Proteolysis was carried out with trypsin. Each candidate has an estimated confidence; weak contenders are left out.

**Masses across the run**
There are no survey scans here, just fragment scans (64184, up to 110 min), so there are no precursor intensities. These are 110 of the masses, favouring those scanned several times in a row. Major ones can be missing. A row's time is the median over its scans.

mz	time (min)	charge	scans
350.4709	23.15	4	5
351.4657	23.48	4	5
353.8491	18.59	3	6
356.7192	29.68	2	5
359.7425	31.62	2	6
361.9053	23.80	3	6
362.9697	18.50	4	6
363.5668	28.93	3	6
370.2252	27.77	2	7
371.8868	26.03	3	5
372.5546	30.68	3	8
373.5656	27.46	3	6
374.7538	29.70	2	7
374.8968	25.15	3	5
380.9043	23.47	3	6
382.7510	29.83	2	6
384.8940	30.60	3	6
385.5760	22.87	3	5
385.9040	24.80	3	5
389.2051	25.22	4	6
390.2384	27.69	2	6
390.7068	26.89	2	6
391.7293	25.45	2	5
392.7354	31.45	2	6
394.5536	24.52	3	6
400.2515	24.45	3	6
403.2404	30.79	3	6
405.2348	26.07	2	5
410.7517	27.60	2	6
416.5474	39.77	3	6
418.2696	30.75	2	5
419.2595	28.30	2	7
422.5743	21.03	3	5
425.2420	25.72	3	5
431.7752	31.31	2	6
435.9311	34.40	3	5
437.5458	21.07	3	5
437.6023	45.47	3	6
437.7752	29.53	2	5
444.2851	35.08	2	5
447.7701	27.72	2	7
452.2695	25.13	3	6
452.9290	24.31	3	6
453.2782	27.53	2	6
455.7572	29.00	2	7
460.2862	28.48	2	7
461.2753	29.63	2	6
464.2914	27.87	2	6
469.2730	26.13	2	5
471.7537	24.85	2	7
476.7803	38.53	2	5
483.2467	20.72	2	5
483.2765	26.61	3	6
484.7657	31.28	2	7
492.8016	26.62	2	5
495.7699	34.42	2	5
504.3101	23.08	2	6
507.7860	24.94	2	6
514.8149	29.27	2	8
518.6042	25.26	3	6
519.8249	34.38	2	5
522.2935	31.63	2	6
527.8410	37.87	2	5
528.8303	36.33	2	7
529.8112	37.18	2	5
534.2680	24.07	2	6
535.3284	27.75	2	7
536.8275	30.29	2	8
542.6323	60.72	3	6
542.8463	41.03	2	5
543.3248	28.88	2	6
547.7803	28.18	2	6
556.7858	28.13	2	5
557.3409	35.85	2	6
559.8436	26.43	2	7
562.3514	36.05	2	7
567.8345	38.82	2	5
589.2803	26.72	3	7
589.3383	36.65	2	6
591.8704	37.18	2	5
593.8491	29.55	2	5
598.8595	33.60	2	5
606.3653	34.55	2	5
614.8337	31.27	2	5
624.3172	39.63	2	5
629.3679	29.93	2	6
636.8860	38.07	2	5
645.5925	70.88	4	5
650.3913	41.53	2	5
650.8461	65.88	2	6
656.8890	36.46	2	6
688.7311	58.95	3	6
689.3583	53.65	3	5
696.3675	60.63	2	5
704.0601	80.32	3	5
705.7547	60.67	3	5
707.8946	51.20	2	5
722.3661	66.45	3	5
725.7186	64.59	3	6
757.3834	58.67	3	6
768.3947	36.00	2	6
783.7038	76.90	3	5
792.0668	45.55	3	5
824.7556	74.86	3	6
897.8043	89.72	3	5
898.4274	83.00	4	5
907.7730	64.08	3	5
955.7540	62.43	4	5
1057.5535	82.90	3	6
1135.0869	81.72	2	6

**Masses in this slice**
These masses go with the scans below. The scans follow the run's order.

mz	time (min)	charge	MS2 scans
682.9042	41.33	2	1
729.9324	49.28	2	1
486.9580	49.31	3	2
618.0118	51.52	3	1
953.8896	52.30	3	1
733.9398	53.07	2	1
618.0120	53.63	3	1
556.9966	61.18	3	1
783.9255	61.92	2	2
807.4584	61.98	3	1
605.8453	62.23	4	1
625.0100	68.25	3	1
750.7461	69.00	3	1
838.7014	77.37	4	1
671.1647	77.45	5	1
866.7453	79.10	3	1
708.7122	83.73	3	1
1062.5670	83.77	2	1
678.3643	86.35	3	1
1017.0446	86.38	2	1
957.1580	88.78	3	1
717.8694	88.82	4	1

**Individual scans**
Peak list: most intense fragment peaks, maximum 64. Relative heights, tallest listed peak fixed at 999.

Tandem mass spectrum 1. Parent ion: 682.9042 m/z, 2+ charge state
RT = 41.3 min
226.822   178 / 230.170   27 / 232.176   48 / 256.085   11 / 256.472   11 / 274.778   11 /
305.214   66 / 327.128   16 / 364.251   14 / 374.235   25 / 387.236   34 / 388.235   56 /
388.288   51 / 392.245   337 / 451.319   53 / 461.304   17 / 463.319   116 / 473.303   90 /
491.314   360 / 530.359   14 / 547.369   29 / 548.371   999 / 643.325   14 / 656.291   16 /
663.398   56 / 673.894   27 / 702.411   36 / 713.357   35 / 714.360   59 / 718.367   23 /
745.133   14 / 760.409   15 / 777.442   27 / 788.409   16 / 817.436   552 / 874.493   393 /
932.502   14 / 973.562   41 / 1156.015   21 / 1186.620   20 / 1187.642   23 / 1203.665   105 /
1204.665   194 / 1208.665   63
Explained peaks:
mz,ion
451.319,y1
548.371,y2
663.398,y3
777.442,y4
874.493,y5
973.562,y6
392.245,b1
491.314,b2
702.411,b4
817.436,b5
530.359,y2-H2O
760.409,y4-NH3
473.303,b2-H2O
364.251,a1
463.319,a2
673.894,precursor-H2O++
327.128,int. PND
305.214,tag ion
Candidate sequences:
1) [TMTpro]-SVPNDPK[TMTpro], secure

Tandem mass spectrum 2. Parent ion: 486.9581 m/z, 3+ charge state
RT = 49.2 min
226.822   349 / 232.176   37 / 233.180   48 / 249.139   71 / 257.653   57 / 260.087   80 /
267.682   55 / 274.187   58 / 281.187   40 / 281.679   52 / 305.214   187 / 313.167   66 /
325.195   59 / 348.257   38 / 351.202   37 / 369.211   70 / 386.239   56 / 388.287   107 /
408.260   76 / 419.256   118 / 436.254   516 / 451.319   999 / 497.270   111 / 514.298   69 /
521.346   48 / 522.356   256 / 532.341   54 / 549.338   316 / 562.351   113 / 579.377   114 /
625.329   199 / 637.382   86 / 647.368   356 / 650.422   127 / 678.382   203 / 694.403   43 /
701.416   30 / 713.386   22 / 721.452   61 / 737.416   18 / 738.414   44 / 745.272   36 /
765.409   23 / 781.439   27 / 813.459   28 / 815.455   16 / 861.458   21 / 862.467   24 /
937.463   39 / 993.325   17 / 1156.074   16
Explained peaks:
mz,ion
451.319,y1
579.377,y2
721.452,y4
369.211,b4
497.270,b5
625.329,b6
738.414,b7
562.351,y2-NH3
281.679,y2-NH3++
351.202,b4-H2O
305.214,tag ion
Candidate sequences:
1) PLSAQQLAAQK[TMTpro], secure

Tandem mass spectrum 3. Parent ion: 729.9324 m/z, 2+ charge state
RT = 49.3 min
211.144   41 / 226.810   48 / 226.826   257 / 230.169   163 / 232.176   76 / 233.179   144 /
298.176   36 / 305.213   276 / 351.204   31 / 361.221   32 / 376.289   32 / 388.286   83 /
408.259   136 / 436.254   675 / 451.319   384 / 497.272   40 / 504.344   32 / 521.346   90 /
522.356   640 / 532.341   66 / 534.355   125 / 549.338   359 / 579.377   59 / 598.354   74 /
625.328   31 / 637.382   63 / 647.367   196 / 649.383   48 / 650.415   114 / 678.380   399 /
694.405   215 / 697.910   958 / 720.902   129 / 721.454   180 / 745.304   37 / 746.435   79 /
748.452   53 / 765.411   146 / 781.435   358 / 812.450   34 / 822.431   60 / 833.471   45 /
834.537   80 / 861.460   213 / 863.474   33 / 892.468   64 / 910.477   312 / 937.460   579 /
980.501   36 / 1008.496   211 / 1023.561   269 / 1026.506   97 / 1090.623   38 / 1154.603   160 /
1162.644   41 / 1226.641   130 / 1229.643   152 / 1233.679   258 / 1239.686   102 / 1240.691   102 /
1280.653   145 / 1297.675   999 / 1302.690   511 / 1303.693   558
Same neutral mass as scan 2, in a different charge state and at about the same time. The peaks in common include scan 2's b5, b6, y1, y2 and y4.
Explained peaks:
mz,ion
451.319,y1
579.377,y2
650.415,y3
721.454,y4
834.537,y5
211.144,b2
298.176,b3
497.272,b5
625.328,b6
351.204,b4-H2O
305.213,tag ion
Candidate sequences:
1) PLSAQQLAAQK[TMTpro], probable

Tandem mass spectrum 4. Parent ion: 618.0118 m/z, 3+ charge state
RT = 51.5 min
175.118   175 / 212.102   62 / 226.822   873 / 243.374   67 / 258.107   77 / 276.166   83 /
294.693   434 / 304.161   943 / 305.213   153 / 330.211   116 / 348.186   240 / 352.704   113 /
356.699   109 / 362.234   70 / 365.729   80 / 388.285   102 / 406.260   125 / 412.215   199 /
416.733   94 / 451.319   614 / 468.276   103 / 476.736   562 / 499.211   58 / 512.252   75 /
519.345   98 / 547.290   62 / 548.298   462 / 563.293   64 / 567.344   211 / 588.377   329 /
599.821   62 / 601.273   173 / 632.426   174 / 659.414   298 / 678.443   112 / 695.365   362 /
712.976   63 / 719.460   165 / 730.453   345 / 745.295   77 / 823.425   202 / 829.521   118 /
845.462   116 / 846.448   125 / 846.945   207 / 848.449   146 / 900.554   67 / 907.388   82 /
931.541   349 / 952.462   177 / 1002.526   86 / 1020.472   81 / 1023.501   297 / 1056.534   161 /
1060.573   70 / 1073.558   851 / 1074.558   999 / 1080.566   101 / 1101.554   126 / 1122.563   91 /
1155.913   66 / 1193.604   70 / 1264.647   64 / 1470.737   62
Explained peaks:
mz,ion
451.319,y1
588.377,y2
294.693,y2++
659.414,y3
330.211,y3++
730.453,y4
365.729,y4++
829.521,y5
900.554,y6
362.234,b1
548.298,b3
695.365,b4
823.425,b5
952.462,b6
1023.501,b7
1122.563,b8
1193.604,b9
1264.647,b10
305.213,tag ion
Candidate sequences:
1) [TMTpro]-GEGFQQ[Deamidated]AVAAHK[TMTpro], secure

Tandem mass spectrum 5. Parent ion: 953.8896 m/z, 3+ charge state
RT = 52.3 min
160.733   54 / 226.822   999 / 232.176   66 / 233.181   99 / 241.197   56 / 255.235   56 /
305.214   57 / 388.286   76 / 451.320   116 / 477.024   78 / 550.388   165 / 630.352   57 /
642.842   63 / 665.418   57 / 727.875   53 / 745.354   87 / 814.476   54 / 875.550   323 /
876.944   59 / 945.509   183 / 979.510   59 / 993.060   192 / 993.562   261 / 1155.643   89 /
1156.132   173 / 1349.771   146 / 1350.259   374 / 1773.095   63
Explained peaks:
mz,ion
451.320,y1
550.388,y2
665.418,y3
875.550,y5
993.060,b10++
1155.643,b13++
305.214,tag ion
993.562,b10++ isotope
Candidate sequences:
1) [TMTpro]-DK[TMTpro]GEAENEAK[TMTpro]PIDVK[TMTpro], probable

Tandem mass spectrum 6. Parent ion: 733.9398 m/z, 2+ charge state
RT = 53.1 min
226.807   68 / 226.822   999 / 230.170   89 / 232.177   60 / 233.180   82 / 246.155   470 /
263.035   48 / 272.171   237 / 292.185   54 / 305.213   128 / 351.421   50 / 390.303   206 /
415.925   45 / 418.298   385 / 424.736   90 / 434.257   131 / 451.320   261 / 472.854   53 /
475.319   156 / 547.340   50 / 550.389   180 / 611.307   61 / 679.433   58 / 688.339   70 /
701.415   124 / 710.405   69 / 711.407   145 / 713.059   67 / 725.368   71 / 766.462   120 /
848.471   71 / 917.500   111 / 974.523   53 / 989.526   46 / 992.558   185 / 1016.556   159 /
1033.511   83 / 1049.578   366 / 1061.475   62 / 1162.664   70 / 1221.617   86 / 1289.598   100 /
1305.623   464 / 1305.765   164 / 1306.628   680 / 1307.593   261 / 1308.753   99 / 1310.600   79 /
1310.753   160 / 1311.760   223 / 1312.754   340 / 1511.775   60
Explained peaks:
mz,ion
451.320,y1
550.389,y2
679.433,y3
766.462,y4
992.558,y6
1049.578,y7
418.298,b1
475.319,b2
701.415,b4
1016.556,b7
390.303,a1
305.213,tag ion
Candidate sequences:
1) [TMTpro]-IGPESEVK[TMTpro], secure

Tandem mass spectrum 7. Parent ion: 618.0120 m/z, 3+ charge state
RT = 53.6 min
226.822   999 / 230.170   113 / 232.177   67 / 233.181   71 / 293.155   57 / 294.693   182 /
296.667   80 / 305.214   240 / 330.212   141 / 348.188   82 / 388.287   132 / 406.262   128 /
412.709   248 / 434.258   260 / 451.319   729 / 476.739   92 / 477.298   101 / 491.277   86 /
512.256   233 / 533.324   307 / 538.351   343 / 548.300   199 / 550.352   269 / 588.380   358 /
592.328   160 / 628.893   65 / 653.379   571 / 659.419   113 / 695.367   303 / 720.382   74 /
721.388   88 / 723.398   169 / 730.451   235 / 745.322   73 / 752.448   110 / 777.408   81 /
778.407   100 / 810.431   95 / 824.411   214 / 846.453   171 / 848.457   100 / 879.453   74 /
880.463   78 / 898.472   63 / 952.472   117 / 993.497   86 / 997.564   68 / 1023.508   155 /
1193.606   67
The same precursor as scan 4, but 2 min later. A modification may sit on another residue here, which would move the fragments between the two sites. Shared peaks include that scan's b7, b9, y1, y2, y2++, y3, y3++ and y4.
Explained peaks:
mz,ion
451.319,y1
588.380,y2
294.693,y2++
659.419,y3
330.212,y3++
730.451,y4
491.277,b2
548.300,b3
695.367,b4
824.411,b5
952.472,b6
1023.508,b7
1193.606,b9
305.214,tag ion
Candidate sequences:
1) [TMTpro]-GEGFQ[Deamidated]QAVAAHK[TMTpro], secure

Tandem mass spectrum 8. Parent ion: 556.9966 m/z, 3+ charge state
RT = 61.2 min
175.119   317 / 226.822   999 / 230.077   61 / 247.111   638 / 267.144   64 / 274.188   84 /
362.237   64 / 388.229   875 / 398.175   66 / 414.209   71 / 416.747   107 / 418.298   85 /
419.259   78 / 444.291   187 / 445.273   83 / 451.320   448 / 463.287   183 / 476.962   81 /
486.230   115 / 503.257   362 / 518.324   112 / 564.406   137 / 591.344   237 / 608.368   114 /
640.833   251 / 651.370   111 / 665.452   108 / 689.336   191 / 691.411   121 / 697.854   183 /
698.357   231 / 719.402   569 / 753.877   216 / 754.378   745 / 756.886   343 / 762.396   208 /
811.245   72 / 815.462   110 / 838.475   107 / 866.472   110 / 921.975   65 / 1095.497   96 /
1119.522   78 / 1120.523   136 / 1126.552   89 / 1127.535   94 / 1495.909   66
Explained peaks: no assignments
Candidate sequences: no peptide assigned

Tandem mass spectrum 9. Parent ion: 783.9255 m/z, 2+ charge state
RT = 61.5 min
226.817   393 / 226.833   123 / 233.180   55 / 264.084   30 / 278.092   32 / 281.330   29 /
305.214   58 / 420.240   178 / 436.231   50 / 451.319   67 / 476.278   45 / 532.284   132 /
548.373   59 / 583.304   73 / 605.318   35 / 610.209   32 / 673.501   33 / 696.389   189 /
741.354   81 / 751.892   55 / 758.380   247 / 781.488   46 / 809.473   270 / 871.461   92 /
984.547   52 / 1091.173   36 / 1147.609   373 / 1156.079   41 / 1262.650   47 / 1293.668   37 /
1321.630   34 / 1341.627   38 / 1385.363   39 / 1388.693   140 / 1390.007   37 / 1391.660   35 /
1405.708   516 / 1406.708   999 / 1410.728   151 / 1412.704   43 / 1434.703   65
Explained peaks:
mz,ion
532.284,y5
758.380,y7
871.461,y8
436.231,y8++
984.547,y9
1147.609,y10
420.240,b1
583.304,b2
696.389,b3
809.473,b4
1293.668,b9
741.354,y7-NH3
305.214,tag ion
Candidate sequences:
1) [TMTpro]-DYLLPENSGVR, secure

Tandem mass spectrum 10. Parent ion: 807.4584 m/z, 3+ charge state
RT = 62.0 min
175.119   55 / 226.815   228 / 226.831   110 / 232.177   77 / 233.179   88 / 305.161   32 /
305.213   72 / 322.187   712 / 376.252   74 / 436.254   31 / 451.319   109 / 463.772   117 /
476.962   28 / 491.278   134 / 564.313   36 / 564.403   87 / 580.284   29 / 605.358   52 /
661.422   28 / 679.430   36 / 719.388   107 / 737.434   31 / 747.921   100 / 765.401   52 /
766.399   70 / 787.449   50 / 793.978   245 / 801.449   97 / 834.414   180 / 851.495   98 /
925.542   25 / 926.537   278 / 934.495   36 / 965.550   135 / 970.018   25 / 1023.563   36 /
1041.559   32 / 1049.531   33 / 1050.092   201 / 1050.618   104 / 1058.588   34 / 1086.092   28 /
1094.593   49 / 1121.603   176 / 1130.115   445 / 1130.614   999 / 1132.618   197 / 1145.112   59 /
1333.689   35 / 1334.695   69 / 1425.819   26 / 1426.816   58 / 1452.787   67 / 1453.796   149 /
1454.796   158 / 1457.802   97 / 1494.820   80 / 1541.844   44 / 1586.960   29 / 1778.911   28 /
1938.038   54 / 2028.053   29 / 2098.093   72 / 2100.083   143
Explained peaks:
mz,ion
175.119,y1
322.187,y2
926.537,y5
463.772,y5++
1041.559,y6
737.434,y7++
1586.960,y8
793.978,y8++
851.495,y9++
965.550,y11++
376.252,b1
491.278,b2
719.388,b4
834.414,b5
1494.820,b8
747.921,b8++
1050.092,b11++
305.161,y2-NH3
1023.563,y6-H2O
801.449,precursor-H2O+++
605.358,int. K[TMTpro]DG
661.422,int. DIK[TMTpro]
305.213,tag ion
Candidate sequences:
1) [TMTpro]-ADLDDIK[TMTpro]DGK[TMTpro]DFR, secure

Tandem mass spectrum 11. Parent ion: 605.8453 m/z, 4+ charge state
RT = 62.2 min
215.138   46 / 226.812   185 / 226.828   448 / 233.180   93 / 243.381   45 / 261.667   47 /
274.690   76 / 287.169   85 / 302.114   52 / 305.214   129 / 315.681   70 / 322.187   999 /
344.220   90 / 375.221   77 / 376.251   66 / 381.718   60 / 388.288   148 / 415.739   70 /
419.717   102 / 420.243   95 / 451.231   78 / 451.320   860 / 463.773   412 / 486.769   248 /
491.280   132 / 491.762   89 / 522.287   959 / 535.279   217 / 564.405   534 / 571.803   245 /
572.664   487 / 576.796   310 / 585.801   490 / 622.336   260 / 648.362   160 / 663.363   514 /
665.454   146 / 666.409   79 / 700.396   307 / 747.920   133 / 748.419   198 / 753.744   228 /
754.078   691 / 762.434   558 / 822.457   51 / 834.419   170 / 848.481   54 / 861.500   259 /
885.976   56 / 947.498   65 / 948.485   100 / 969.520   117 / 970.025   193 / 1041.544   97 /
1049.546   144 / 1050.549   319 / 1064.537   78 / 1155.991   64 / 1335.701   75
The same neutral mass as scan 10, in a different charge state and at about the same time. Shared peaks include that scan's b1, b2, b5, b8++, y2 and y5++.
Explained peaks:
mz,ion
322.187,y2
463.773,y5++
376.251,b1
491.280,b2
834.419,b5
947.498,b6
747.920,b8++
700.396,b11+++
305.214,tag ion
748.419,b8++ isotope
Candidate sequences:
1) [TMTpro]-ADLDDIK[TMTpro]DGK[TMTpro]DFR, secure

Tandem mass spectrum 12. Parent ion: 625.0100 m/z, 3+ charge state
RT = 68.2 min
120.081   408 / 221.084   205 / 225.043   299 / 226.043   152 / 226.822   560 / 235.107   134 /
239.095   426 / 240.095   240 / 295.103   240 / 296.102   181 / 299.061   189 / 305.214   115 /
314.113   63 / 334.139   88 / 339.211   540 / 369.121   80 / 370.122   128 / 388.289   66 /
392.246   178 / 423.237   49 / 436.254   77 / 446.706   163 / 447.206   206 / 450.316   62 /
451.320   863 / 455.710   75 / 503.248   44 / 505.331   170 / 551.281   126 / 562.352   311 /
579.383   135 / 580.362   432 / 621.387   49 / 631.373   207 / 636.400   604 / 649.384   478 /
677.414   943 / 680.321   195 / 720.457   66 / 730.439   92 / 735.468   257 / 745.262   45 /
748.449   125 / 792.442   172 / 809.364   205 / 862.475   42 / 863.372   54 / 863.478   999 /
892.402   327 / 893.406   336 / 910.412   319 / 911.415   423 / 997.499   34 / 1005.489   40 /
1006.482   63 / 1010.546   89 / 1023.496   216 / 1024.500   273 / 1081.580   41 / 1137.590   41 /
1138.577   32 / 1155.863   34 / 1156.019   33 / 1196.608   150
Explained peaks:
mz,ion
451.320,y1
580.362,y2
677.414,y3
339.211,y3++
792.442,y4
392.246,b1
505.331,b2
562.352,b3
649.384,b4
748.449,b5
863.478,b6
1010.546,b7
1081.580,b8
1196.608,b9
423.237,y5-H2O++
631.373,b4-H2O
730.439,b5-H2O
621.387,a4
720.457,a5
334.139,int. DFA
120.081,imm(F)
305.214,tag ion
Candidate sequences:
1) [TMTpro]-SIGSVDFADPEK[TMTpro], secure

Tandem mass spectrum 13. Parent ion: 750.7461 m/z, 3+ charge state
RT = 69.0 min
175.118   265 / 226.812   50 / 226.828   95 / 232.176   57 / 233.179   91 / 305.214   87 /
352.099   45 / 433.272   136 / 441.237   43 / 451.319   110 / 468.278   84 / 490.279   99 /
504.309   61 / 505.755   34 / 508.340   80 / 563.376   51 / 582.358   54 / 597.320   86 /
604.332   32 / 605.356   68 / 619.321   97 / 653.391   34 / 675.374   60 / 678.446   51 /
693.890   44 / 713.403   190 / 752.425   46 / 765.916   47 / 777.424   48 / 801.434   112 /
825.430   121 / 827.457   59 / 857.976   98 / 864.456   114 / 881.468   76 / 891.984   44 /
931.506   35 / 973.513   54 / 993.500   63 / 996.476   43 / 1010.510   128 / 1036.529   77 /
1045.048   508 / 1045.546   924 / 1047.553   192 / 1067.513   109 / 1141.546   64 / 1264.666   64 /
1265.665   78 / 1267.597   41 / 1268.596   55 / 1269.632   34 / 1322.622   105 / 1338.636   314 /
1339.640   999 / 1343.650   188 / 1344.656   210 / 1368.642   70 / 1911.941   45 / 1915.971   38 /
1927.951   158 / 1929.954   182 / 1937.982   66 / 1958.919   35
Explained peaks:
mz,ion
175.118,y1
777.424,y7
864.456,y8
993.500,y9
713.403,y10++
827.457,y12++
891.984,y13++
468.278,b1
597.320,b2
825.430,b4
693.890,b6++
765.916,b8++
801.434,b9++
857.976,b10++
931.506,b11++
305.214,tag ion
Candidate sequences:
1) [TMTpro]-YEIDK[TMTpro]ESGALFVDR, secure
Likely interfering peptide: [TMTpro]-QATFEEMIAR (2+), giving y4 490.279, b2 504.309, b3 605.356, y5 619.321, b4 752.425, b5 881.468, y8 996.476, b6 1010.510, y9 1067.513, b7 1141.546

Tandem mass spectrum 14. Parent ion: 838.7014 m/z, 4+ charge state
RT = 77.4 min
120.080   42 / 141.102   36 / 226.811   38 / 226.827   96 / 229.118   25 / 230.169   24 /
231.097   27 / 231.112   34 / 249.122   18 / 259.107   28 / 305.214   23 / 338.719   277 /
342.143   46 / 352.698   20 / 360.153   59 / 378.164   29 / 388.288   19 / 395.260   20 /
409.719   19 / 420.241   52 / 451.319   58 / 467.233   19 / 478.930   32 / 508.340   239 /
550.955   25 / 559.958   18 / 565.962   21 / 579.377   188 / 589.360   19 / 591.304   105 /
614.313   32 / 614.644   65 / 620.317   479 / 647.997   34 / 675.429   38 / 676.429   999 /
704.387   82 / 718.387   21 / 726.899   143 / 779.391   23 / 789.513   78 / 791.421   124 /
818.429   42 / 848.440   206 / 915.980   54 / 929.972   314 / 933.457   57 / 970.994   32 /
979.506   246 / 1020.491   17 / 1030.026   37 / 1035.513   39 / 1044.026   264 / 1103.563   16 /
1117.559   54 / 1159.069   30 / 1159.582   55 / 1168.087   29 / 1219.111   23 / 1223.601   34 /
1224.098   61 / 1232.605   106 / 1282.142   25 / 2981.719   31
Explained peaks:
mz,ion
451.319,y1
508.340,y2
579.377,y3
676.429,y4
338.719,y4++
789.513,y5
395.260,y5++
420.241,b1
591.304,b3
704.387,b4
818.429,b5
933.457,b6
1020.491,b7
726.899,b8++
791.421,b9++
848.440,b10++
929.972,b11++
979.506,b12++
1044.026,b13++
1117.559,b14++
1168.087,b15++
1232.605,b16++
1282.142,b17++
718.387,b8-NH3++
970.994,b12-NH3++
1035.513,b13-NH3++
1159.582,b15-NH3++
1223.601,b16-H2O++
1224.098,b16-NH3++
229.118,int. VE
231.097,int. TE
231.112,int. FT-H2O
249.122,int. FT
360.153,int. EFT-H2O
378.164,int. EFT
120.080,imm(F)
305.214,tag ion
Candidate sequences:
1) [TMTpro]-DGNINDSK[TMTpro]ENYVEFTEVLPAGK[TMTpro], secure

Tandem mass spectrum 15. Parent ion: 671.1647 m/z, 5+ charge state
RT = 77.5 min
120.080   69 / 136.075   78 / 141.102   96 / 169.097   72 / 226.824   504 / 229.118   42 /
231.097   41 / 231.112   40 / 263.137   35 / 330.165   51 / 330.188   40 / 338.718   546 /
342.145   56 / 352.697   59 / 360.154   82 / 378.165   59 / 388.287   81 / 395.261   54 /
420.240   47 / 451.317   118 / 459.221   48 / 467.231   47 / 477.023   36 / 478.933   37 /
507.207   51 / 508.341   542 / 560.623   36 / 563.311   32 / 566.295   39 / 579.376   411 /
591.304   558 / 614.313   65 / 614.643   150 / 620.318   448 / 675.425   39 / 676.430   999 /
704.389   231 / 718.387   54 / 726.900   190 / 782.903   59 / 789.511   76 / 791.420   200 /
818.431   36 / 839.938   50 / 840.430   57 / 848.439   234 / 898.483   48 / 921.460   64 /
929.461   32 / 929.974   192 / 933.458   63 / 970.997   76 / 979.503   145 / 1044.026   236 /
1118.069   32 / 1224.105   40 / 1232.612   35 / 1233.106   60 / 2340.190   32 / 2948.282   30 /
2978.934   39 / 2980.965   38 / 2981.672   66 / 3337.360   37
Same neutral mass as scan 14, at another charge and at about the same time. The peaks in common include that scan's b16++, y1, y2, y3, y4, y4++, y5 and y5++.
Explained peaks:
mz,ion
451.317,y1
508.341,y2
579.376,y3
676.430,y4
338.718,y4++
789.511,y5
395.261,y5++
420.240,b1
591.304,b3
704.389,b4
818.431,b5
933.458,b6
726.900,b8++
791.420,b9++
848.439,b10++
929.974,b11++
979.503,b12++
1044.026,b13++
1232.612,b16++
718.387,b8-NH3++
782.903,b9-NH3++
921.460,b11-NH3++
970.997,b12-NH3++
1224.105,b16-NH3++
563.311,a3
141.102,int. PA-CO
169.097,int. PA
229.118,int. VE
231.097,int. TE
263.137,int. YV
330.165,int. TEV
360.154,int. EFT-H2O
378.165,int. EFT
507.207,int. EFTE
120.080,imm(F)
136.075,imm(Y)
1233.106,b16++ isotope
Candidate sequences:
1) [TMTpro]-DGNINDSK[TMTpro]ENYVEFTEVLPAGK[TMTpro], secure

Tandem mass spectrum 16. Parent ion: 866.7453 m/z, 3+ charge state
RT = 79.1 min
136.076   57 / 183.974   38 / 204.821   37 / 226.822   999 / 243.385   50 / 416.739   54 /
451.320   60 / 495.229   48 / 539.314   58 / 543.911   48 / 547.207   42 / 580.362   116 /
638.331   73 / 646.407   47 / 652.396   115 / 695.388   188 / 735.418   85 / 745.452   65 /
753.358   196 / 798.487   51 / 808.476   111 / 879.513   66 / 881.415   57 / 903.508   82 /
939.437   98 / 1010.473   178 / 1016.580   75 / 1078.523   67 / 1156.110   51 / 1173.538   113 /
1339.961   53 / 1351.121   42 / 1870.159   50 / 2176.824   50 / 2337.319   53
Explained peaks:
mz,ion
451.320,y1
580.362,y2
695.388,y3
808.476,y4
879.513,y5
638.331,b3
753.358,b4
939.437,b5
1010.473,b6
1173.538,b7
136.076,imm(Y)
Candidate sequences:
1) [TMTpro]-MAMDWAYSENDTALDEK[TMTpro], secure

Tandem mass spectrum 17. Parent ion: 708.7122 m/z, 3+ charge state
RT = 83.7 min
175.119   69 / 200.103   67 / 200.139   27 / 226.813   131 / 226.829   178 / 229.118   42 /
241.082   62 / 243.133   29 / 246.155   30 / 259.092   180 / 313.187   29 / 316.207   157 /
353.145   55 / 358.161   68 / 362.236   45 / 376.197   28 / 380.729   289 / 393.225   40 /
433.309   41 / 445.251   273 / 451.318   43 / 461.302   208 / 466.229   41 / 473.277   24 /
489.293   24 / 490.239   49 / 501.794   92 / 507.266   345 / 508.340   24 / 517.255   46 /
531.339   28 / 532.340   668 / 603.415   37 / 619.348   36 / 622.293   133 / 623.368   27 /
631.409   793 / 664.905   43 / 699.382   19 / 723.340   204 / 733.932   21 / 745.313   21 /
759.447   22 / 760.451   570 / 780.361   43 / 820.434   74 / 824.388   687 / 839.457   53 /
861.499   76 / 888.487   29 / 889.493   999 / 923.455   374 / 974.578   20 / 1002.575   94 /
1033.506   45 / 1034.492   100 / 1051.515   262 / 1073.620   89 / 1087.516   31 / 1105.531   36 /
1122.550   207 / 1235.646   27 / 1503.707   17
Explained peaks:
mz,ion
175.119,y1
246.155,y2
393.225,y3
507.266,y4
622.293,y5
723.340,y6
824.388,y7
923.455,y8
1051.515,y9
1122.550,y10
362.236,b1
461.302,b2
532.340,b3
631.409,b4
760.451,b5
889.493,b6
1002.575,b7
1073.620,b8
376.197,y3-NH3
490.239,y4-NH3
1033.506,y9-H2O
1034.492,y9-NH3
517.255,y9-H2O++
1105.531,y10-NH3
433.309,a2
603.415,a4
861.499,a6
974.578,a7
200.103,int. AQ
229.118,int. VE
241.082,int. EE-H2O
243.133,int. EL
259.092,int. EE
313.187,int. LAQ
358.161,int. VEE
Candidate sequences:
1) [TMTpro]-GVAVEELAQVTTDNFAR, secure

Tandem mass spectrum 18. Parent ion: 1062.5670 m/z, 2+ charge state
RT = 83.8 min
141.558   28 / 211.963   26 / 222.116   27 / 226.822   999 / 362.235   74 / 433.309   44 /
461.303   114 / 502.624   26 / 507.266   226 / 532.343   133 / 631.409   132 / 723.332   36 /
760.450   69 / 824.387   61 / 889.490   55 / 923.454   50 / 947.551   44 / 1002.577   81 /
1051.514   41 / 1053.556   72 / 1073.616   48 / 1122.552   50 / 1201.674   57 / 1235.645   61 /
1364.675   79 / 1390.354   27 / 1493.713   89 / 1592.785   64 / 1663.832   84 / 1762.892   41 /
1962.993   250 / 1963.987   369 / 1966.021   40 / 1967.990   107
Same neutral mass as scan 17, at another charge and at about the same time. The peaks in common include scan 17's b6, b7, b8, y4, y7, y8, y9 and y10.
Explained peaks:
mz,ion
507.266,y4
824.387,y7
923.454,y8
1051.514,y9
1122.552,y10
1235.645,y11
1364.675,y12
1493.713,y13
1592.785,y14
1663.832,y15
1762.892,y16
362.235,b1
461.303,b2
532.343,b3
631.409,b4
760.450,b5
889.490,b6
1002.577,b7
1073.616,b8
1201.674,b9
433.309,a2
1053.556,precursor-H2O++
Candidate sequences:
1) [TMTpro]-GVAVEELAQVTTDNFAR, secure

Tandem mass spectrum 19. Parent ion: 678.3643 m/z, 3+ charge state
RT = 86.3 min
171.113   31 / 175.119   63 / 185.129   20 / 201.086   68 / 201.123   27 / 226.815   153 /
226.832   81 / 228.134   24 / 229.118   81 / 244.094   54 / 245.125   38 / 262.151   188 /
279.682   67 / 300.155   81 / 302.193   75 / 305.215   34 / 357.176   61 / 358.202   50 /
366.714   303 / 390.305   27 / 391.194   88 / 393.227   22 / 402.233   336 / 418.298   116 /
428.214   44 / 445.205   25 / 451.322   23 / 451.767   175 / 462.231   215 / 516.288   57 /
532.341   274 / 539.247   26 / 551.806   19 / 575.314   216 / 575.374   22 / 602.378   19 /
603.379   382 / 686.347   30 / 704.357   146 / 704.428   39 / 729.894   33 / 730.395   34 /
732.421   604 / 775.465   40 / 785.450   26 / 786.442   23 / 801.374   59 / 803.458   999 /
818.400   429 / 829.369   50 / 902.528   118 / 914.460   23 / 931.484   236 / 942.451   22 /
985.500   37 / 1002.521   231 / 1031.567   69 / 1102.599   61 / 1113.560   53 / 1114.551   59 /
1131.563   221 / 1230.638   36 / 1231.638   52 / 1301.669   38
Explained peaks:
mz,ion
175.119,y1
262.151,y2
391.194,y3
462.231,y4
575.314,y5
704.357,y6
818.400,y7
931.484,y8
1002.521,y9
1131.563,y10
1230.638,y11
1301.669,y12
418.298,b1
532.341,b2
603.379,b3
732.421,b4
803.458,b5
902.528,b6
1031.567,b7
1102.599,b8
245.125,y2-NH3
445.205,y4-NH3
686.347,y6-H2O
801.374,y7-NH3
914.460,y8-NH3
985.500,y9-NH3
1113.560,y10-H2O
785.450,b5-H2O
390.305,a1
704.428,a4
775.465,a5
171.113,int. AV
185.129,int. AL
201.086,int. AE
201.123,int. VE-CO
228.134,int. LN
229.118,int. VE
244.094,int. NE
300.155,int. EAV
357.176,int. LNE
428.214,int. EALN
305.215,tag ion
1231.638,y11 isotope
Candidate sequences:
1) [TMTpro]-LNAEAVEALNELAESR, secure

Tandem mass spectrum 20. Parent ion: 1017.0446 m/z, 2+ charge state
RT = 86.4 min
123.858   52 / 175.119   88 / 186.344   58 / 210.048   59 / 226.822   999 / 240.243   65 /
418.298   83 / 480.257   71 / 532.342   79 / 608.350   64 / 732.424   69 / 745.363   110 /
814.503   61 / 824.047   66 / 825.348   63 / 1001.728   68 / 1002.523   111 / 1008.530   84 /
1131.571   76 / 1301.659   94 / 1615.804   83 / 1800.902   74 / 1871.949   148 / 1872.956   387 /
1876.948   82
Same neutral mass as scan 19, at another charge and at about the same time. Recurring here: scan 19's b1, b2, b4, y1, y9, y10 and y12.
Explained peaks:
mz,ion
175.119,y1
1002.523,y9
1131.571,y10
1301.659,y12
1615.804,y15
418.298,b1
532.342,b2
732.424,b4
1008.530,precursor-NH3++
Candidate sequences:
1) [TMTpro]-LNAEAVEALNELAESR, probable

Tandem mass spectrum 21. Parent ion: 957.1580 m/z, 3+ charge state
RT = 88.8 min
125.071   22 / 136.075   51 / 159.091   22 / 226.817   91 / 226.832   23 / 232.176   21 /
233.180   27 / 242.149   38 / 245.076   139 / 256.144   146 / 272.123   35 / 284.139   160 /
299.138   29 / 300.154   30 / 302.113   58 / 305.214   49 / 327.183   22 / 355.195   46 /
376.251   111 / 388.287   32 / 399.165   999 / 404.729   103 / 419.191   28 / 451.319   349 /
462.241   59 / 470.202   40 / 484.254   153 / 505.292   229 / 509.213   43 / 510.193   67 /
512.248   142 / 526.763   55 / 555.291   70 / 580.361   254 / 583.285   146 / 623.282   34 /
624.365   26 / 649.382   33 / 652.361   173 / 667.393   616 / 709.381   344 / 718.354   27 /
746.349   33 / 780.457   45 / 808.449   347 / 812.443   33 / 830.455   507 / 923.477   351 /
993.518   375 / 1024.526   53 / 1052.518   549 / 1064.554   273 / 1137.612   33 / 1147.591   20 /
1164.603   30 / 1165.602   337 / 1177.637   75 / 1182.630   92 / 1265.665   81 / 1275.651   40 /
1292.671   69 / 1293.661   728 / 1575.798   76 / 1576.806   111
Explained peaks:
mz,ion
451.319,y1
580.361,y2
667.393,y3
830.455,y4
993.518,y5
1064.554,y6
1177.637,y7
1292.671,y8
1575.798,y10
376.251,b1
505.292,b2
652.361,b3
709.381,b4
808.449,b5
923.477,b6
1052.518,b7
1165.602,b8
1293.661,b9
649.382,y3-H2O
812.443,y4-H2O
1147.591,b8-H2O
1275.651,b9-H2O
624.365,a3
780.457,a5
1024.526,a7
1137.612,a8
1265.665,a9
242.149,int. LQ
245.076,int. DE
256.144,int. PW-CO
272.123,int. GVD
284.139,int. PW
300.154,int. DIA
302.113,int. WD
399.165,int. PWD
419.191,int. FGVD
512.248,int. PWDI
583.285,int. PWDIA
746.349,int. PWDIAY
136.075,imm(Y)
159.091,imm(W)
305.214,tag ion
1576.806,y10 isotope
Candidate sequences:
1) [TMTpro]-AEFGVDELQPWDIAYYSEK[TMTpro] via the M+1 peak, secure

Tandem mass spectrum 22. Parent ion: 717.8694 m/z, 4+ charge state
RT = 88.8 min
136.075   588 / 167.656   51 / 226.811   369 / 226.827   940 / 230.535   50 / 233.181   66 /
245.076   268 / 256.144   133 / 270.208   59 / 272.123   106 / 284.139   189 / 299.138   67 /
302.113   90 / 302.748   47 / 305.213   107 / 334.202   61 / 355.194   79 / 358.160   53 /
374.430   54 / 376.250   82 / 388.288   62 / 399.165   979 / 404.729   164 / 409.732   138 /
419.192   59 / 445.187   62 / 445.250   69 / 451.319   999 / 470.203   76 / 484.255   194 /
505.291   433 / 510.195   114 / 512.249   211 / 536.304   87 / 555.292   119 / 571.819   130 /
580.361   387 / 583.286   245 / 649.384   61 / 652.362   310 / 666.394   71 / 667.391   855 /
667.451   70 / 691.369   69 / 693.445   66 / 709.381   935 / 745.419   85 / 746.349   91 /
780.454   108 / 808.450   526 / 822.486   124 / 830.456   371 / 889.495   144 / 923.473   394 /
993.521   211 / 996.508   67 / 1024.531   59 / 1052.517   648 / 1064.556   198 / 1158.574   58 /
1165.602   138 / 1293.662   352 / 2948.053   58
Explained peaks:
mz,ion
451.319,y1
580.361,y2
667.391,y3
334.202,y3++
830.456,y4
993.521,y5
1064.556,y6
376.250,b1
505.291,b2
652.362,b3
709.381,b4
808.450,b5
923.473,b6
1052.517,b7
1165.602,b8
1293.662,b9
649.384,y3-H2O
691.369,b4-H2O
780.454,a5
245.076,int. DE
256.144,int. PW-CO
272.123,int. GVD
284.139,int. PW
302.113,int. WD
358.160,int. DEL
399.165,int. PWD
419.192,int. FGVD
512.249,int. PWDI
583.286,int. PWDIA
746.349,int. PWDIAY
136.075,imm(Y)
305.213,tag ion
Candidate sequences:
1) [TMTpro]-AEFGVDELQPWDIAYYSEK[TMTpro], secure

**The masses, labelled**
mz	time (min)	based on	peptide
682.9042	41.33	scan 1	[TMTpro]-SVPNDPK[TMTpro]
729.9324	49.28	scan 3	PLSAQQLAAQK[TMTpro]
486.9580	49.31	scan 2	PLSAQQLAAQK[TMTpro]
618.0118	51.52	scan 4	[TMTpro]-GEGFQQ[Deamidated]AVAAHK[TMTpro]
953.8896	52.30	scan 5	[TMTpro]-DK[TMTpro]GEAENEAK[TMTpro]PIDVK[TMTpro]
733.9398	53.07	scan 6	[TMTpro]-IGPESEVK[TMTpro]
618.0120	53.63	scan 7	[TMTpro]-GEGFQ[Deamidated]QAVAAHK[TMTpro]
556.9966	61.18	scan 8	unlabelled
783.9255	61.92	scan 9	[TMTpro]-DYLLPENSGVR
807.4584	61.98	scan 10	[TMTpro]-ADLDDIK[TMTpro]DGK[TMTpro]DFR
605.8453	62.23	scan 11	[TMTpro]-ADLDDIK[TMTpro]DGK[TMTpro]DFR
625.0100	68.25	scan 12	[TMTpro]-SIGSVDFADPEK[TMTpro]
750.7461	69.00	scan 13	[TMTpro]-YEIDK[TMTpro]ESGALFVDR
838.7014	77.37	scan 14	[TMTpro]-DGNINDSK[TMTpro]ENYVEFTEVLPAGK[TMTpro]
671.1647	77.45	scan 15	[TMTpro]-DGNINDSK[TMTpro]ENYVEFTEVLPAGK[TMTpro]
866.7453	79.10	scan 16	[TMTpro]-MAMDWAYSENDTALDEK[TMTpro]
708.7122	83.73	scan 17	[TMTpro]-GVAVEELAQVTTDNFAR
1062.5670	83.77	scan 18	[TMTpro]-GVAVEELAQVTTDNFAR
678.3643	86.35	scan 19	[TMTpro]-LNAEAVEALNELAESR
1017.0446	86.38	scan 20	[TMTpro]-LNAEAVEALNELAESR
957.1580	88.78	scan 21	[TMTpro]-AEFGVDELQPWDIAYYSEK[TMTpro] via the M+1 peak
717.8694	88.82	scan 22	[TMTpro]-AEFGVDELQPWDIAYYSEK[TMTpro]